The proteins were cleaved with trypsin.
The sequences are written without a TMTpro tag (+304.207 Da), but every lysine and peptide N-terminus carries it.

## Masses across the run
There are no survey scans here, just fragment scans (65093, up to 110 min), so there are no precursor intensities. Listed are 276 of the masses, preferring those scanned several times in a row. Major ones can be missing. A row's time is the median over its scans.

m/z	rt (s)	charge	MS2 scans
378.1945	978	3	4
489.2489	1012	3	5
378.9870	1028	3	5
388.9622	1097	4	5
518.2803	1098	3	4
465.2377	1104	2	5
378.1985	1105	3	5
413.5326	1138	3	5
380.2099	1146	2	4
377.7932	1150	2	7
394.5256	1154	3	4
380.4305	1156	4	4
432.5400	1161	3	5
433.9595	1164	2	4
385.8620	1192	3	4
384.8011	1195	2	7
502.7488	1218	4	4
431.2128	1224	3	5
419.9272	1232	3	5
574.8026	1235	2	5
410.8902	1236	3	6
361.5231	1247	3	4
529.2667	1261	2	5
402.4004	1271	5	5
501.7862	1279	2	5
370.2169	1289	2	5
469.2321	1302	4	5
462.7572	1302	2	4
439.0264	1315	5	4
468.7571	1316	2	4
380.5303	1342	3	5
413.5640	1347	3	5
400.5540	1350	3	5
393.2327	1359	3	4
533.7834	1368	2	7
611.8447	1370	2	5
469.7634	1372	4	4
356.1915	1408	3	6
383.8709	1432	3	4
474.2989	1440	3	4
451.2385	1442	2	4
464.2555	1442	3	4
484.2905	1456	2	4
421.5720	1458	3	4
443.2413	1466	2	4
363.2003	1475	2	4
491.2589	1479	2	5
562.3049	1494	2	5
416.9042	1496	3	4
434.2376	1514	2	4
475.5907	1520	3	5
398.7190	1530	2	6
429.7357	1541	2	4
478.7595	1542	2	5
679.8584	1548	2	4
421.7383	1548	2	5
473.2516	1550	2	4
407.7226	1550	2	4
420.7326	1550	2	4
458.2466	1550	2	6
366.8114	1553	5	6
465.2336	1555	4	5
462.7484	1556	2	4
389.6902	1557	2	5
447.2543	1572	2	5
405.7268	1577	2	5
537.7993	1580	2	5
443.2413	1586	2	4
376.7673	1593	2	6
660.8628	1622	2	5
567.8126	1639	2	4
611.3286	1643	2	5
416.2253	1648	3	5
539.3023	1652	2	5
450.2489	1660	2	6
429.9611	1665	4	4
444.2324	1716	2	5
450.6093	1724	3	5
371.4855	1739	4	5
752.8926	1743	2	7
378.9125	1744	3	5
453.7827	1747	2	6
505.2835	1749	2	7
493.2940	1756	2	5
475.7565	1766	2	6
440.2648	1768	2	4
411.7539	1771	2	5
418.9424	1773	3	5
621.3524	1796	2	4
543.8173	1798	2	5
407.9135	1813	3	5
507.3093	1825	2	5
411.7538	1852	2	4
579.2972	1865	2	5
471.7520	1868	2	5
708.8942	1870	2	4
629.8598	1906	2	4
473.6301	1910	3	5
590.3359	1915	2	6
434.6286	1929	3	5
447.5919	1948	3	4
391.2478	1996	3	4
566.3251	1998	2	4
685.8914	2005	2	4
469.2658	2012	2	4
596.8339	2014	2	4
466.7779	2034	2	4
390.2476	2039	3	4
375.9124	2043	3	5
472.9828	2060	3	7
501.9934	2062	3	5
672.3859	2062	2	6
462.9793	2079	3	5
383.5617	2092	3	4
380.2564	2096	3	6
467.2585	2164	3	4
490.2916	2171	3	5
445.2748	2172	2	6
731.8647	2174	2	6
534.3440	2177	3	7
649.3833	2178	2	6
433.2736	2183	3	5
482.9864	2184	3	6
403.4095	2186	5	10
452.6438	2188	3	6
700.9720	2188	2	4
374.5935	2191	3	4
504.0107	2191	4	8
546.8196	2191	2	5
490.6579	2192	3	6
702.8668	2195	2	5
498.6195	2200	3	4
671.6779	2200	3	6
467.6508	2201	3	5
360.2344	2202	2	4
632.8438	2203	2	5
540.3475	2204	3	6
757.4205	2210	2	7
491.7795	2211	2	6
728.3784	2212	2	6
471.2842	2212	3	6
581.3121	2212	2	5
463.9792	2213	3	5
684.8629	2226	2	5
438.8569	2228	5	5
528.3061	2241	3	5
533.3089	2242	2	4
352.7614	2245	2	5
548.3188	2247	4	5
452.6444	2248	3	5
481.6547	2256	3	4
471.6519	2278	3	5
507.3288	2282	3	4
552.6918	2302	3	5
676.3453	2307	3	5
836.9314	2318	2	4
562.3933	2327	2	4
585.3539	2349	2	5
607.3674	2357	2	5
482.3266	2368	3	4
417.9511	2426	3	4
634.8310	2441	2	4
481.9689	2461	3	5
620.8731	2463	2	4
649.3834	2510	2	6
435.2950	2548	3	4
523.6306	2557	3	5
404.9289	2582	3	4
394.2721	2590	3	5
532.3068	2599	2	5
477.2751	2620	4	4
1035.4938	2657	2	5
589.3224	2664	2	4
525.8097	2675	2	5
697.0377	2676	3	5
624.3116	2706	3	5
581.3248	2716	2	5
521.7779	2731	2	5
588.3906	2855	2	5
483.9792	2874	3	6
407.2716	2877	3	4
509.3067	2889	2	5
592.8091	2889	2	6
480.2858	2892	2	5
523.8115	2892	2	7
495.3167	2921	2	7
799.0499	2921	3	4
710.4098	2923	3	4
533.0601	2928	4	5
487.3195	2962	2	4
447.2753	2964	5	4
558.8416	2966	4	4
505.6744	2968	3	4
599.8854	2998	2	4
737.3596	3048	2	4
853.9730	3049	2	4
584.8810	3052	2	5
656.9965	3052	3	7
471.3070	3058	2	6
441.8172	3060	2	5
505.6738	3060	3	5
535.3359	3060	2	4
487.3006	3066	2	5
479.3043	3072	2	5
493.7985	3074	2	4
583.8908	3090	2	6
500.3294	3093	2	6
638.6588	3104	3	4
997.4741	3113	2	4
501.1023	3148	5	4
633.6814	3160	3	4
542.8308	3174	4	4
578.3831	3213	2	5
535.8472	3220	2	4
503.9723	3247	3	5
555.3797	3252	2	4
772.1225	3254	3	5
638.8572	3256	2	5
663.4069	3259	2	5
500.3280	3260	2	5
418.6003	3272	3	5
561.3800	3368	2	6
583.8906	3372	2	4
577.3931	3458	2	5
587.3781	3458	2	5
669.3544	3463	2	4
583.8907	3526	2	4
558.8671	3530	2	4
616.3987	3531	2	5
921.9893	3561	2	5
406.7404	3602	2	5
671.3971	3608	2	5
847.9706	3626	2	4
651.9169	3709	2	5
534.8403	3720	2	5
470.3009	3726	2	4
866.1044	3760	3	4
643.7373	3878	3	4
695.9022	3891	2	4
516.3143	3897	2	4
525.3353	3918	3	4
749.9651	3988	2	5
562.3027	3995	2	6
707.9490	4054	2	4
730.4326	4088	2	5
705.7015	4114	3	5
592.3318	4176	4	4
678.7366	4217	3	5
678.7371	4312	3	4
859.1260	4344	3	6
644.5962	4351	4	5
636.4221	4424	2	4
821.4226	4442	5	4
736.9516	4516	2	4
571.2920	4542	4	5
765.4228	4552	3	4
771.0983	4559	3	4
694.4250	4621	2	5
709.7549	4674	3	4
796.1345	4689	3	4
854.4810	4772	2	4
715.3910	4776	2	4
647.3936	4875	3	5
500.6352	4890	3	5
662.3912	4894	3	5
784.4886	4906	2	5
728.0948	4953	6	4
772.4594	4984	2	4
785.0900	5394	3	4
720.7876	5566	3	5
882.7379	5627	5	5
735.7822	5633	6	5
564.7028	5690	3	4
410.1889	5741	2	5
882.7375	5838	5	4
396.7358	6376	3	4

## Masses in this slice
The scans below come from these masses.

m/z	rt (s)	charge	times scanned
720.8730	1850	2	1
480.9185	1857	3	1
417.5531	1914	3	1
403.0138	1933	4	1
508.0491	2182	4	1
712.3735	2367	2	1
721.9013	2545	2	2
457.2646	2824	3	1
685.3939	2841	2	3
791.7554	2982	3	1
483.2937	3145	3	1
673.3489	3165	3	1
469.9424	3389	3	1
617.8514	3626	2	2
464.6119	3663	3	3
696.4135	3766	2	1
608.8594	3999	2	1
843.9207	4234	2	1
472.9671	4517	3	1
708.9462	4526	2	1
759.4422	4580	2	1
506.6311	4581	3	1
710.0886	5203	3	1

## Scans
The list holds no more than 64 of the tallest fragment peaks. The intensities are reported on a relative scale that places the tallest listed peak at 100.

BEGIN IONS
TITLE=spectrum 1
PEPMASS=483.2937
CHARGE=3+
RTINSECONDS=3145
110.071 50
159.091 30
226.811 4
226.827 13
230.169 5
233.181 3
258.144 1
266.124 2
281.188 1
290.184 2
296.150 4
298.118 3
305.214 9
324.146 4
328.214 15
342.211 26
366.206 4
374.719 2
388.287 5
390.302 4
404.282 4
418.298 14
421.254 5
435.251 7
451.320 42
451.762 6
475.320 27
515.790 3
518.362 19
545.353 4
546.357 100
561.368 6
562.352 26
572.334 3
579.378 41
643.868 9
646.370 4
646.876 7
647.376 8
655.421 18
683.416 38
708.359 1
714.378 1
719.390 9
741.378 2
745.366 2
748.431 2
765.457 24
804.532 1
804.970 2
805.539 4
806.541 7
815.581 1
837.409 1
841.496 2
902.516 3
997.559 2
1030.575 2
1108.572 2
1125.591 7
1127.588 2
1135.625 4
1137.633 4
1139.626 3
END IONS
Proposed peptide: IGAHWQK
P(correct): 99%
Peaks accounted for:
110.071 → immonium H
159.091 → immonium W
266.124 → int. GAH
296.150 → int. HW-CO
305.214 → whole tag
324.146 → int. HW
342.211 → b4++
374.719 → y3-NH3++
390.302 → a1
418.298 → b1
435.251 → b5++
451.320 → y1
451.762 → y4++
475.320 → b2
515.790 → y6++
518.362 → a3
546.357 → b3
561.368 → y2-H2O
562.352 → y2-NH3
579.378 → y2
655.421 → a4
683.416 → b4
748.431 → y3-NH3
765.457 → y3
902.516 → y4
997.559 → b6
1030.575 → y6

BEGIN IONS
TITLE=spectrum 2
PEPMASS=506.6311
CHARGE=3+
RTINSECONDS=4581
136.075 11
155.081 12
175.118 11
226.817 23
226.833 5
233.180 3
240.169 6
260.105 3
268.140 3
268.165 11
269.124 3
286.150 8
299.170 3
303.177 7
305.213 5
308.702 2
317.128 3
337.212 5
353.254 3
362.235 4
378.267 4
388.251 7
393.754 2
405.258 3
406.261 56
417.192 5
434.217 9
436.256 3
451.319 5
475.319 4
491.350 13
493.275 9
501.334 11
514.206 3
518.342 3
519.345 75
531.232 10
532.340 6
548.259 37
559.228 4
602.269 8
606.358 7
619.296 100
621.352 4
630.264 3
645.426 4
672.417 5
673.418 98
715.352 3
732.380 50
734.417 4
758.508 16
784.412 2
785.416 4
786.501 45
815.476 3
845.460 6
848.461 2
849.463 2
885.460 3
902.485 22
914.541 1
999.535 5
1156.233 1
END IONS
Proposed peptide: TIPGLIANMQR
P(correct): 99%
Peaks accounted for:
155.081 → int. PG
175.118 → y1
260.105 → int. MQ
268.165 → int. IPG
286.150 → y2-NH3
299.170 → int. IAN
303.177 → y2
305.213 → whole tag
317.128 → int. ANM
378.267 → a1
406.261 → b1
417.192 → y3-NH3
434.217 → y3
491.350 → a2
501.334 → b2-H2O
519.345 → b2
531.232 → y4-NH3
548.259 → y4
602.269 → y5-NH3
619.296 → y5
645.426 → a4
673.418 → b4
715.352 → y6-NH3
732.380 → y6
758.508 → a5
786.501 → b5
845.460 → y7
885.460 → y8-NH3
902.485 → y8
999.535 → y9

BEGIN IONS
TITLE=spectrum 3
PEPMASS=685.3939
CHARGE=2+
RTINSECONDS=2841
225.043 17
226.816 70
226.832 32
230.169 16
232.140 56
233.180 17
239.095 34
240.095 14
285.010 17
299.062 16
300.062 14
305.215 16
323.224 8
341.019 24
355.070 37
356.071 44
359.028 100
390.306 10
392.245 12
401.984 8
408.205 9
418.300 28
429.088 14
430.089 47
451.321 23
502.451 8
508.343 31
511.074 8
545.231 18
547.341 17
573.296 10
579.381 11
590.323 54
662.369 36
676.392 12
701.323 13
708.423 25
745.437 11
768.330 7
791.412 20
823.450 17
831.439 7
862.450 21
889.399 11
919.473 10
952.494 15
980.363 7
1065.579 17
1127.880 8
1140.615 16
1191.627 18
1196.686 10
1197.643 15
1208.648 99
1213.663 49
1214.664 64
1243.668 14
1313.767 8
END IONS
Proposed peptide: LEDEAGK
P(correct): 99%
Peaks accounted for:
305.215 → whole tag
390.306 → a1
418.300 → b1
451.321 → y1
508.343 → y2
547.341 → b2
579.381 → y3
662.369 → b3
676.392 → prec-H2O++
708.423 → y4
791.412 → b4
823.450 → y5
862.450 → b5
919.473 → b6
952.494 → y6

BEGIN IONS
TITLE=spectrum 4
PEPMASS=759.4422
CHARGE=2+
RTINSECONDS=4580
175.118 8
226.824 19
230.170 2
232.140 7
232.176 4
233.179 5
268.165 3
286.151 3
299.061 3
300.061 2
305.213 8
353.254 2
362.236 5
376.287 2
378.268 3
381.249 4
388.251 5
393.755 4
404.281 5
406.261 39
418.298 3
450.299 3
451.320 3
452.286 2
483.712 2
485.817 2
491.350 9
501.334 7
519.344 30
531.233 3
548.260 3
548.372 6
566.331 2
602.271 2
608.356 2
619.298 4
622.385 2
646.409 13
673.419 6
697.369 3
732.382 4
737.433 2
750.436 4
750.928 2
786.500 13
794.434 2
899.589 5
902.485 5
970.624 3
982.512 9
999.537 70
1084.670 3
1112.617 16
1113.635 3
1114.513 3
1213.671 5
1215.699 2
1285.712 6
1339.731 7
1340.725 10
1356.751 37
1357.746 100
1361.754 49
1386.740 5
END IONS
Same neutral mass as scan 2, in a different charge state and at about the same time. Recurring here: scan 2's b4, b5, y1, y4, y5, y6, y8 and y9.
Proposed peptide: TIPGLIANMQR
P(correct): 99%
Peaks accounted for:
175.118 → y1
268.165 → int. IPG
286.151 → y2-NH3
305.213 → whole tag
378.268 → a1
381.249 → int. IPGL
406.261 → b1
452.286 → int. PGLIA
491.350 → a2
501.334 → b2-H2O
519.344 → b2
531.233 → y4-NH3
548.260 → y4
566.331 → int. PGLIAN
602.271 → y5-NH3
619.298 → y5
673.419 → b4
732.382 → y6
750.436 → prec-H2O++
750.928 → prec-NH3++
786.500 → b5
899.589 → b6
902.485 → y8
970.624 → b7
982.512 → y9-NH3
999.537 → y9
1084.670 → b8
1112.617 → y10
1215.699 → b9

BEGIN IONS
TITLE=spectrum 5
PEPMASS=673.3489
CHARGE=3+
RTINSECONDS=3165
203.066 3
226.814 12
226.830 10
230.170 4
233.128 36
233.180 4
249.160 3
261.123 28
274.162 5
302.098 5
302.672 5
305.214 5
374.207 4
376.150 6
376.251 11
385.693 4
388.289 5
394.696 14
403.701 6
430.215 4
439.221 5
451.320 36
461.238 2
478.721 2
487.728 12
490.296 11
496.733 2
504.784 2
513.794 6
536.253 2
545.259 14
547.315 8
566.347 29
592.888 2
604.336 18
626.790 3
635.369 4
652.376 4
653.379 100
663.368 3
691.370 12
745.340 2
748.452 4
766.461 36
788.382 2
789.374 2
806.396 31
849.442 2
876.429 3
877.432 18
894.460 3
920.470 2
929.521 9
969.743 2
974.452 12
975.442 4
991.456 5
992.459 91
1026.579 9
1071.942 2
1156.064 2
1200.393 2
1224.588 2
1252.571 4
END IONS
Proposed peptide: ANGGSDADPYLSDK
P(correct): 99%
Peaks accounted for:
203.066 → int. SD
233.128 → int. PY-CO
261.123 → int. PY
302.098 → int. DAD
305.214 → whole tag
374.207 → int. PYL
376.150 → int. DPY
376.251 → b1
451.320 → y1
461.238 → int. PYLS
490.296 → b2
504.784 → y6-H2O++
513.794 → y6++
547.315 → b3
566.347 → y2
604.336 → b4
635.369 → y3-H2O
653.379 → y3
691.370 → b5
748.452 → y4-H2O
766.461 → y4
788.382 → b6-H2O
789.374 → b6-NH3
806.396 → b6
849.442 → a7
877.432 → b7
929.521 → y5
974.452 → b8-H2O
975.442 → b8-NH3
992.459 → b8
1026.579 → y6
1224.588 → a10
1252.571 → b10

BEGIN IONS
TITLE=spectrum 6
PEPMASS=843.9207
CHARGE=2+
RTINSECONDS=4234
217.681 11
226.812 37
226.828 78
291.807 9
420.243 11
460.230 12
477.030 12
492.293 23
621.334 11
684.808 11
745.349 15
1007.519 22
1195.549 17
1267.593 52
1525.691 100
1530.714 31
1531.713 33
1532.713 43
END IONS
Proposed peptide: DMEGTVEEIGFR
P(correct): 90%
Peaks accounted for:
420.243 → b1
492.293 → y4
621.334 → y5
1007.519 → y9
1195.549 → b8
1267.593 → y11

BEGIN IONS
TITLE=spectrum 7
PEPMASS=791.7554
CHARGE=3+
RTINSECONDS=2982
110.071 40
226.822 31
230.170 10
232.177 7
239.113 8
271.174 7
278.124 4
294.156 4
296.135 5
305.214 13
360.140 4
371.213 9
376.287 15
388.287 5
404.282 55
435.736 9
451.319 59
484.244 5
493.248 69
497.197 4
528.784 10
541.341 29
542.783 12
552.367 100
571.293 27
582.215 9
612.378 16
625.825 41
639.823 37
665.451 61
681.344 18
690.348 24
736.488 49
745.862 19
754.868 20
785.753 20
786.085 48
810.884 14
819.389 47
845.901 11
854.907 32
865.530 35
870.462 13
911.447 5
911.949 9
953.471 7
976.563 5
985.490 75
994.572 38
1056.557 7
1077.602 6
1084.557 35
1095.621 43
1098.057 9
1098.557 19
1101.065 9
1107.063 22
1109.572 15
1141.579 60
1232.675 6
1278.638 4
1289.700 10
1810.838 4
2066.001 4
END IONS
Proposed peptide: VHAEEDVGHTEEALTK
P(correct): 99%
Peaks accounted for:
110.071 → immonium H
239.113 → int. HT
271.174 → b2++
278.124 → int. GHT-H2O
294.156 → int. VGH
296.135 → int. GHT
305.214 → whole tag
360.140 → int. TEE
371.213 → b4++
376.287 → a1
404.282 → b1
435.736 → b5++
451.319 → y1
484.244 → b6-H2O++
493.248 → b6++
497.197 → int. HTEE
541.341 → b2
542.783 → b7++
552.367 → y2
571.293 → b8++
612.378 → b3
639.823 → b9++
665.451 → y3
681.344 → b10-H2O++
690.348 → b10++
736.488 → y4
745.862 → b11-H2O++
754.868 → b11++
785.753 → prec-H2O+++
786.085 → prec-NH3+++
819.389 → b12++
845.901 → b13-H2O++
854.907 → b13++
865.530 → y5
870.462 → b5
911.447 → b14++
911.949 → b14++ iso1
976.563 → y6-H2O
985.490 → b6
994.572 → y6
1056.557 → a7
1077.602 → y7-H2O
1084.557 → b7
1095.621 → y7
1141.579 → b8
1232.675 → y8
1278.638 → b9
1289.700 → y9

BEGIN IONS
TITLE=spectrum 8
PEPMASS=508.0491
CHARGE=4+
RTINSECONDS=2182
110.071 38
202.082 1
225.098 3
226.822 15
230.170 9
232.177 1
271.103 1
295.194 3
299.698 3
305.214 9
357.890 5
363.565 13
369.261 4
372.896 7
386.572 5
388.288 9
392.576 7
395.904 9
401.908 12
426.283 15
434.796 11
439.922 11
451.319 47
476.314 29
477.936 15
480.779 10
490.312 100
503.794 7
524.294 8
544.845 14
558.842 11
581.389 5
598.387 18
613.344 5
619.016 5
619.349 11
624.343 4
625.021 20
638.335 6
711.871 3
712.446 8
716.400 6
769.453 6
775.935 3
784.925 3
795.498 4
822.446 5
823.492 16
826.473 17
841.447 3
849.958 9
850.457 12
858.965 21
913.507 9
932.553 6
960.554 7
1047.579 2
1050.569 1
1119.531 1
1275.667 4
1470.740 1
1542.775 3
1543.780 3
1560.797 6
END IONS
Proposed peptide: KGGQHSGGNFK
P(correct): 99%
Peaks accounted for:
110.071 → immonium H
202.082 → int. SGG
225.098 → int. HS
299.698 → y2++
305.214 → whole tag
369.261 → b1++
372.896 → b5+++
401.908 → b6+++
426.283 → b3++
439.922 → b8+++
451.319 → y1
477.936 → b9+++
490.312 → b4++
503.794 → prec-NH3++++
558.842 → b5++
598.387 → y2
716.400 → b9++
769.453 → y4
826.473 → y5
913.507 → y6
1050.569 → y7

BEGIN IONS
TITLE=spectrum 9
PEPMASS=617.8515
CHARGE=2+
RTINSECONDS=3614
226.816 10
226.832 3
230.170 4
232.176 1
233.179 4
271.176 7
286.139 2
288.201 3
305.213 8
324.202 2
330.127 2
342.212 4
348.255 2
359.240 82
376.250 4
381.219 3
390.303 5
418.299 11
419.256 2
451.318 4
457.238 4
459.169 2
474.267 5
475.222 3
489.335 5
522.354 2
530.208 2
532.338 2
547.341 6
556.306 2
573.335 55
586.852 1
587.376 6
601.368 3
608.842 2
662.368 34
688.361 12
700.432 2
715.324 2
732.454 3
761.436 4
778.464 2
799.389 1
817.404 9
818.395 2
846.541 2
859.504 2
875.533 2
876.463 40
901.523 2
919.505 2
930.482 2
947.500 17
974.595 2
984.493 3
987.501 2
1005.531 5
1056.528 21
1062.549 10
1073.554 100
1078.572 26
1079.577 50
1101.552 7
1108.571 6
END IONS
Proposed peptide: IEDVDALR
P(correct): 99%
Peaks accounted for:
271.176 → y2-NH3
286.139 → int. VDA
288.201 → y2
305.213 → whole tag
330.127 → int. DVD
342.212 → y3-NH3
359.240 → y3
390.303 → a1
418.299 → b1
457.238 → y4-NH3
459.169 → int. EDVD
474.267 → y4
547.341 → b2
556.306 → y5-NH3
573.335 → y5
608.842 → prec-H2O++
662.368 → b3
688.361 → y6
761.436 → b4
799.389 → y7-H2O
817.404 → y7
876.463 → b5
919.505 → a6
947.500 → b6

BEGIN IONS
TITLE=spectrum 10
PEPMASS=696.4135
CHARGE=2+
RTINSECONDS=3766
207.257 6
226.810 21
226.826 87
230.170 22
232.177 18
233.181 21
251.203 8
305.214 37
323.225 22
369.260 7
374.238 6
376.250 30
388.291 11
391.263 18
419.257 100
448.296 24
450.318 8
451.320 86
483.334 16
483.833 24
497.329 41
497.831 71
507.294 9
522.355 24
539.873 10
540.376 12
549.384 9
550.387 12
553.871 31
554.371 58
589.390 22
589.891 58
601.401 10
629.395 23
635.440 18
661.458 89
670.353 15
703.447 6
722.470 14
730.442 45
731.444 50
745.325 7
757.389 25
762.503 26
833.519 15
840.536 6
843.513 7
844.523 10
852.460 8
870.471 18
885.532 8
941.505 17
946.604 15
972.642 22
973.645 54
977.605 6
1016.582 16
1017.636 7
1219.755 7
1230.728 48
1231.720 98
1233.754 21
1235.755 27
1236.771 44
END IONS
Proposed peptide: AMYSIAK
P(correct): 99%
Peaks accounted for:
305.214 → whole tag
376.250 → b1
451.320 → y1
507.294 → b2
522.355 → y2
635.440 → y3
670.353 → b3
722.470 → y4
757.389 → b4
852.460 → b5-H2O
870.471 → b5
885.532 → y5
941.505 → b6
1016.582 → y6
Likely also present: NPLTPIK (2+, m/z 695.95): b3 629.395, y3 661.458, b4 730.442, y4 762.503, y6 972.642

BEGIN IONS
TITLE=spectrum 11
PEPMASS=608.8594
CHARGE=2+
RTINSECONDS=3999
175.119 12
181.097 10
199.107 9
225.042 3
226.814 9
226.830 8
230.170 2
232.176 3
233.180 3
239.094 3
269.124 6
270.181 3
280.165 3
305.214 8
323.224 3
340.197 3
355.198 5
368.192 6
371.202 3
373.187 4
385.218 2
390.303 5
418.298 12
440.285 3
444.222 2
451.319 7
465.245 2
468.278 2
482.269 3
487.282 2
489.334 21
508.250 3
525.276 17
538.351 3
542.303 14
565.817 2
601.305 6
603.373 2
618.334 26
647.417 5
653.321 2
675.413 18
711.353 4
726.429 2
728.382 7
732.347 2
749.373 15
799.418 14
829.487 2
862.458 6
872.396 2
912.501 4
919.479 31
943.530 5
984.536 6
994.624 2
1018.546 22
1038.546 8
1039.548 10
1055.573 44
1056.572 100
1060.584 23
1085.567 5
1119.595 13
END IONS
Proposed peptide: LAWPGNVR
P(correct): 99%
Peaks accounted for:
175.119 → y1
269.124 → int. PGN
305.214 → whole tag
368.192 → int. PGNV
371.202 → y3-NH3
390.303 → a1
418.298 → b1
489.334 → b2
525.276 → y5-NH3
542.303 → y5
647.417 → a3
675.413 → b3
711.353 → y6-NH3
728.382 → y6
799.418 → y7
829.487 → b5
943.530 → b6

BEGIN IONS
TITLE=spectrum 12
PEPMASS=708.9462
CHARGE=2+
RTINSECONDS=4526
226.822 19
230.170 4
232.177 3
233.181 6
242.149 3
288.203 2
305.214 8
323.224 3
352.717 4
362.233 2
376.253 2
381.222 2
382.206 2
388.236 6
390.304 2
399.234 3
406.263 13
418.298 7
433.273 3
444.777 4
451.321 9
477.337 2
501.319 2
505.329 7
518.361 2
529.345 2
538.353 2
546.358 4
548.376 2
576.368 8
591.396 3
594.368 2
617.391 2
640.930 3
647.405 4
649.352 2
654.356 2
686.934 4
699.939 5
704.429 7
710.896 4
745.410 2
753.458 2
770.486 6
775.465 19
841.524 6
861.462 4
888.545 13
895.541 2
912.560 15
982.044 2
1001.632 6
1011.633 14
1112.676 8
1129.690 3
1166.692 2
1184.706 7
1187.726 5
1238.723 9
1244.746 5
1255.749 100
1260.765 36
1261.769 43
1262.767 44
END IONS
Proposed peptide: TVAAGALLQLR
P(correct): 99%
Peaks accounted for:
242.149 → int. VAA
288.203 → y2
305.214 → whole tag
399.234 → y3-NH3
406.263 → b1
477.337 → a2
505.329 → b2
529.345 → y4
548.376 → a3
576.368 → b3
647.405 → b4
699.939 → prec-H2O++
704.429 → b5
753.458 → y7-NH3
770.486 → y7
775.465 → b6
841.524 → y8
888.545 → b7
895.541 → y9-NH3
912.560 → y9
1001.632 → b8
1011.633 → y10
1129.690 → b9

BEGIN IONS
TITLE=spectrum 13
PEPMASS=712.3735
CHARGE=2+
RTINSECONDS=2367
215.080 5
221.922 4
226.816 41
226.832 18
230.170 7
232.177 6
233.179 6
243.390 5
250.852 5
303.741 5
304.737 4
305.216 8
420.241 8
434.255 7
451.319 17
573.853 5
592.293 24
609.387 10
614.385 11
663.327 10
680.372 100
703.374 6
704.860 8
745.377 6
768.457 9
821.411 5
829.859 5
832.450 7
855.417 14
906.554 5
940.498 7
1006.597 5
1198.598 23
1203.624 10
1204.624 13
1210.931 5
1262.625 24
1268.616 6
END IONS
Proposed peptide: DGDAM(ox)YK
P(correct): 99%
Peaks accounted for:
305.216 → whole tag
420.241 → b1
451.319 → y1
592.293 → b3
614.385 → y2
663.327 → b4
680.372 → prec-CH4SO++
703.374 → prec-H2O++
768.457 → y4-CH4SO
832.450 → y4

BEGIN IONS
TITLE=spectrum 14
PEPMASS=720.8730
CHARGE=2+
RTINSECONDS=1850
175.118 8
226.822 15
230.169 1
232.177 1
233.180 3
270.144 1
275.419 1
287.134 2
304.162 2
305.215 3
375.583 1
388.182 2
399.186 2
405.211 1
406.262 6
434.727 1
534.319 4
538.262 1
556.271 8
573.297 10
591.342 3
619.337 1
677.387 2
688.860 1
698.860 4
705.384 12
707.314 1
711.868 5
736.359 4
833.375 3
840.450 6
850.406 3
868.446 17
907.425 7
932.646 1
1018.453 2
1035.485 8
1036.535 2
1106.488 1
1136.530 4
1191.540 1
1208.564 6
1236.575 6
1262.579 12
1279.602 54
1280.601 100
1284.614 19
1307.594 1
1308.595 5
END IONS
Proposed peptide: TQGNYPATER
P(correct): 99%
Peaks accounted for:
175.118 → y1
270.144 → int. PAT
287.134 → y2-NH3
304.162 → y2
305.215 → whole tag
388.182 → y3-NH3
399.186 → int. PATE
405.211 → y3
406.262 → b1
534.319 → b2
556.271 → y5-NH3
573.297 → y5
591.342 → b3
677.387 → a4
705.384 → b4
711.868 → prec-H2O++
736.359 → y6
833.375 → y7-NH3
840.450 → a5
850.406 → y7
868.446 → b5
907.425 → y8
1018.453 → y9-NH3
1035.485 → y9
1036.535 → b7

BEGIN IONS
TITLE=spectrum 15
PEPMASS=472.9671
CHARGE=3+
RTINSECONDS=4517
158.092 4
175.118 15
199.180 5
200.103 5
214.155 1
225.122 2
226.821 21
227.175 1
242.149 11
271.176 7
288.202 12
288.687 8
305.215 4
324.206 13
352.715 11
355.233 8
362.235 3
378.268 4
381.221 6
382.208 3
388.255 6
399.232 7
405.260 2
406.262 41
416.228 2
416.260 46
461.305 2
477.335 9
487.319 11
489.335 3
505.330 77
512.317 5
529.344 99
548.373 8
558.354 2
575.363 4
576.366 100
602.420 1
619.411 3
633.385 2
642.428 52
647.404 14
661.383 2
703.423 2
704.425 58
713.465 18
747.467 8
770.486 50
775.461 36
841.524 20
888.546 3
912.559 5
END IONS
Same neutral mass as scan 12, at another charge and at about the same time. Recurring here: that scan's b5, b6, b7, y2, y4, y7, y8 and y9.
Proposed peptide: TVAAGALLQLR
P(correct): 99%
Peaks accounted for:
158.092 → y1-NH3
175.118 → y1
199.180 → int. LL-CO
200.103 → int. AAG
214.155 → int. LQ-CO
227.175 → int. LL
242.149 → int. LQ
271.176 → y2-NH3
288.202 → y2
305.215 → whole tag
355.233 → int. LLQ
378.268 → a1
399.232 → y3-NH3
406.262 → b1
416.260 → y3
477.335 → a2
487.319 → b2-H2O
505.330 → b2
512.317 → y4-NH3
529.344 → y4
548.373 → a3
558.354 → b3-H2O
576.366 → b3
619.411 → a4
642.428 → y5
647.404 → b4
704.425 → b5
713.465 → y6
747.467 → a6
770.486 → y7
775.461 → b6
841.524 → y8
888.546 → b7
912.559 → y9

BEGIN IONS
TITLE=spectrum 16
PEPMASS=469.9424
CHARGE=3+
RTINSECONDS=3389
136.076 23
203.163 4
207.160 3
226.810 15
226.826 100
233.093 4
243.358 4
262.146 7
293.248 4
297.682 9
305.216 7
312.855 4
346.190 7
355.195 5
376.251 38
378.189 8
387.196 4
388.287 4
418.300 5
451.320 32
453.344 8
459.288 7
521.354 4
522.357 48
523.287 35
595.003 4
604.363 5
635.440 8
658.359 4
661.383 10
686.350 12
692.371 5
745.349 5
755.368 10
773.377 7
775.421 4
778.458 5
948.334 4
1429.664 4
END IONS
Compared with scan 10, the neutral mass is about 15.99 Da heavier. Recurring here: that scan's b1, y1, y2 and y3. Moved by the same mass: that scan's b2 to 523.287, b3 to 686.350, b4 to 773.377.
Proposed peptide: AM(ox)YSIAK
P(correct): 99%
Peaks accounted for:
136.076 → immonium Y
305.216 → whole tag
376.251 → b1
451.320 → y1
459.288 → b2-CH4SO
522.357 → y2
523.287 → b2
635.440 → y3
658.359 → a3
686.350 → b3
755.368 → b4-H2O
773.377 → b4

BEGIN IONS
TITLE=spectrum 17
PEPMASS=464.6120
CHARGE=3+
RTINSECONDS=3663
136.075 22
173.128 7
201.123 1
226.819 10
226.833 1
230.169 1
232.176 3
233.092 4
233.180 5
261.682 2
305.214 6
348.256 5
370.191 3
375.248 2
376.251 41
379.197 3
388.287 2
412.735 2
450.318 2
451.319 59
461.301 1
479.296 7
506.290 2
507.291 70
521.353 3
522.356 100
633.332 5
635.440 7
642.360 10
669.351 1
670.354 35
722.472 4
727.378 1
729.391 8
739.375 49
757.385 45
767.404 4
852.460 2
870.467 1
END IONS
Same neutral mass as scan 10, in a different charge state, but 2 min earlier. Shared peaks include that scan's b2, b3, b4, b5, y1, y2, y3 and y4.
Proposed peptide: AMYSIAK
P(correct): 99%
Peaks accounted for:
136.075 → immonium Y
173.128 → int. SI-CO
201.123 → int. SI
261.682 → y2++
305.214 → whole tag
348.256 → a1
376.251 → b1
451.319 → y1
479.296 → a2
507.291 → b2
522.356 → y2
635.440 → y3
642.360 → a3
670.354 → b3
722.472 → y4
729.391 → a4
739.375 → b4-H2O
757.385 → b4
852.460 → b5-H2O
870.467 → b5

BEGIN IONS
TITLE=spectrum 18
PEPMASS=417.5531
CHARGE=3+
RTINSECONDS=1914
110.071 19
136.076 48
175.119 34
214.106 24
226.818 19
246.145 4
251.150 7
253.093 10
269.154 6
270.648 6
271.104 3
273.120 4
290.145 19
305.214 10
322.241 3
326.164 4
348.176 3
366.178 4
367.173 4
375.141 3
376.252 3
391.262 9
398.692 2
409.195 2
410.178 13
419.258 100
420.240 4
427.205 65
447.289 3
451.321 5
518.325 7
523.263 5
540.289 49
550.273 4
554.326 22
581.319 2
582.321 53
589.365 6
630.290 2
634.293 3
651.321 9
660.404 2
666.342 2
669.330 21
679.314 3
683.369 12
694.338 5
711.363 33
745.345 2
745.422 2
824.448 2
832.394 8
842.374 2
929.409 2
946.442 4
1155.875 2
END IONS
Proposed peptide: NYEIHDR
P(correct): 99%
Peaks accounted for:
110.071 → immonium H
136.076 → immonium Y
175.119 → y1
214.106 → y3++
251.150 → int. IH
253.093 → int. HD
270.648 → y4++
273.120 → y2-NH3
290.145 → y2
305.214 → whole tag
326.164 → y5-H2O++
366.178 → int. IHD
391.262 → a1
409.195 → y3-H2O
410.178 → y3-NH3
419.258 → b1
427.205 → y3
523.263 → y4-NH3
540.289 → y4
554.326 → a2
582.321 → b2
651.321 → y5-H2O
669.330 → y5
683.369 → a3
694.338 → b3-NH3
711.363 → b3
824.448 → b4
832.394 → y6

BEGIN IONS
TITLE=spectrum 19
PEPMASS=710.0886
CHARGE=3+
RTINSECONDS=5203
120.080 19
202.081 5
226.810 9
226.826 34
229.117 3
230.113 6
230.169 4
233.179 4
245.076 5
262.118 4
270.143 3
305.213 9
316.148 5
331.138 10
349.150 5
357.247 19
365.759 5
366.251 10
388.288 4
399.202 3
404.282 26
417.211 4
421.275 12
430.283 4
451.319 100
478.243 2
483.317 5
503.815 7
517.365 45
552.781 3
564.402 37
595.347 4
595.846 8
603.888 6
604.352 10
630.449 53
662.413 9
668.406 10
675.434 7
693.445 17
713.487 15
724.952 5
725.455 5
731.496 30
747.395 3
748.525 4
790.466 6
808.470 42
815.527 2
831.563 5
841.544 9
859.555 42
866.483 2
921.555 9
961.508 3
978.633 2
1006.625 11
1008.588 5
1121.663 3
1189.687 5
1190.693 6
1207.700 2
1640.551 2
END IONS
Proposed peptide: VLLTQFNSIDEIK
P(correct): 99%
Peaks accounted for:
120.080 → immonium F
202.081 → int. NS
229.117 → int. ID
230.113 → int. TQ
245.076 → int. DE
262.118 → int. FN
305.213 → whole tag
316.148 → int. SID
331.138 → int. FNS-H2O
349.150 → int. FNS
404.282 → b1
451.319 → y1
517.365 → b2
564.402 → y2
630.449 → b3
675.434 → y3-H2O
693.445 → y3
713.487 → b4-H2O
731.496 → b4
790.466 → y4-H2O
808.470 → y4
831.563 → a5
841.544 → b5-H2O
859.555 → b5
921.555 → y5
978.633 → a6
1006.625 → b6
1008.588 → y6
1189.687 → b8-H2O
1190.693 → b8-H2O iso1
1207.700 → b8

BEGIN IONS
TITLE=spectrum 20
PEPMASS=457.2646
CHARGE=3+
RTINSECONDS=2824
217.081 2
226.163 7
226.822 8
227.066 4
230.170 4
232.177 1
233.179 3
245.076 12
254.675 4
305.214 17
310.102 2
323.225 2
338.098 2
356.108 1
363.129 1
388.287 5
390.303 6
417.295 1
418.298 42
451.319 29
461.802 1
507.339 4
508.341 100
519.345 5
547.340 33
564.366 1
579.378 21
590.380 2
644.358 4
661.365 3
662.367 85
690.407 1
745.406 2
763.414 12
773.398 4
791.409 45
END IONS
Same neutral mass as scan 3, at another charge and at about the same time. Recurring here: that scan's b1, b2, b3, b4, y1, y2 and y3.
Proposed peptide: LEDEAGK
P(correct): 99%
Peaks accounted for:
217.081 → int. ED-CO
226.163 → y1++
227.066 → int. ED-H2O
245.076 → int. ED
254.675 → y2++
305.214 → whole tag
390.303 → a1
418.298 → b1
451.319 → y1
508.341 → y2
519.345 → a2
547.340 → b2
579.378 → y3
644.358 → b3-H2O
662.367 → b3
690.407 → y4-H2O
763.414 → a4
773.398 → b4-H2O
791.409 → b4

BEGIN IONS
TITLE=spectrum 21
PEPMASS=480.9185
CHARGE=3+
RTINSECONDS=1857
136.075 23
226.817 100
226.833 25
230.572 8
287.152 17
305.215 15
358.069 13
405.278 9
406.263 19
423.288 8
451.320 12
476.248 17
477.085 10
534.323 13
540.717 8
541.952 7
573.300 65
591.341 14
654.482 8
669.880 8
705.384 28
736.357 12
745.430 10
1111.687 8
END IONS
The same neutral mass as scan 14, in a different charge state and at about the same time. Recurring here: that scan's b1, b2, b3, b4, y5 and y6.
Proposed peptide: TQGNYPATER
P(correct): 99%
Peaks accounted for:
136.075 → immonium Y
287.152 → y5++
305.215 → whole tag
406.263 → b1
476.248 → y4
534.323 → b2
573.300 → y5
591.341 → b3
705.384 → b4
736.357 → y6

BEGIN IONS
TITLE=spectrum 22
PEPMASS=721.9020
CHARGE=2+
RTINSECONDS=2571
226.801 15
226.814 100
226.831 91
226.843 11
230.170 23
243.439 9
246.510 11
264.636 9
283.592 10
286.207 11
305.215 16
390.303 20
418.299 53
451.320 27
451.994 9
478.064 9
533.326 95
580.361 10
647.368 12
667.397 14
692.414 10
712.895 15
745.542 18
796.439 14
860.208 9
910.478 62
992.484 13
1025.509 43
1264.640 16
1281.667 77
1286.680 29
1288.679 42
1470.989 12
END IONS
Proposed peptide: none found

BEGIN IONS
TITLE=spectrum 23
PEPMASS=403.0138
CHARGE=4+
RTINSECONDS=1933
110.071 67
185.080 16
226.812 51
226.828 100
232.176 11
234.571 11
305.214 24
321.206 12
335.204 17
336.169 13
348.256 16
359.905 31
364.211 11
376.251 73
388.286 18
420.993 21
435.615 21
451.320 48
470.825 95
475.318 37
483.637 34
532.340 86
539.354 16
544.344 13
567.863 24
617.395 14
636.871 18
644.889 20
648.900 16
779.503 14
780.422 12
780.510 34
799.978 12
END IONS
Proposed peptide: AVGHGKK
P(correct): 99%
Peaks accounted for:
110.071 → immonium H
305.214 → whole tag
335.204 → b4++
348.256 → a1
359.905 → y4+++
376.251 → b1
451.320 → y1
470.825 → y3++
475.318 → b2
532.340 → b3
539.354 → y4++
567.863 → y5++
617.395 → y6++

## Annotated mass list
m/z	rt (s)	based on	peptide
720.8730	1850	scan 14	TQGNYPATER
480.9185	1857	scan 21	TQGNYPATER
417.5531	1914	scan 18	NYEIHDR
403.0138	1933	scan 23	AVGHGKK
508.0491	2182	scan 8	KGGQHSGGNFK
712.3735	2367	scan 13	DGDAM(ox)YK
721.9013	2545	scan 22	unknown
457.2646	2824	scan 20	LEDEAGK
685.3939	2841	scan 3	LEDEAGK
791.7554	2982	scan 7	VHAEEDVGHTEEALTK
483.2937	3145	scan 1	IGAHWQK
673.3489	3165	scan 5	ANGGSDADPYLSDK
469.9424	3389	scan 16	AM(ox)YSIAK
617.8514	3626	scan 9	IEDVDALR
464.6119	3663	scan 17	AMYSIAK
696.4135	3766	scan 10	AMYSIAK
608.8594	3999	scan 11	LAWPGNVR
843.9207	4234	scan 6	DMEGTVEEIGFR
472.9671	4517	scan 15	TVAAGALLQLR
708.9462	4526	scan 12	TVAAGALLQLR
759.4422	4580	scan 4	TIPGLIANMQR
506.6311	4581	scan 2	TIPGLIANMQR
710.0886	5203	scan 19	VLLTQFNSIDEIK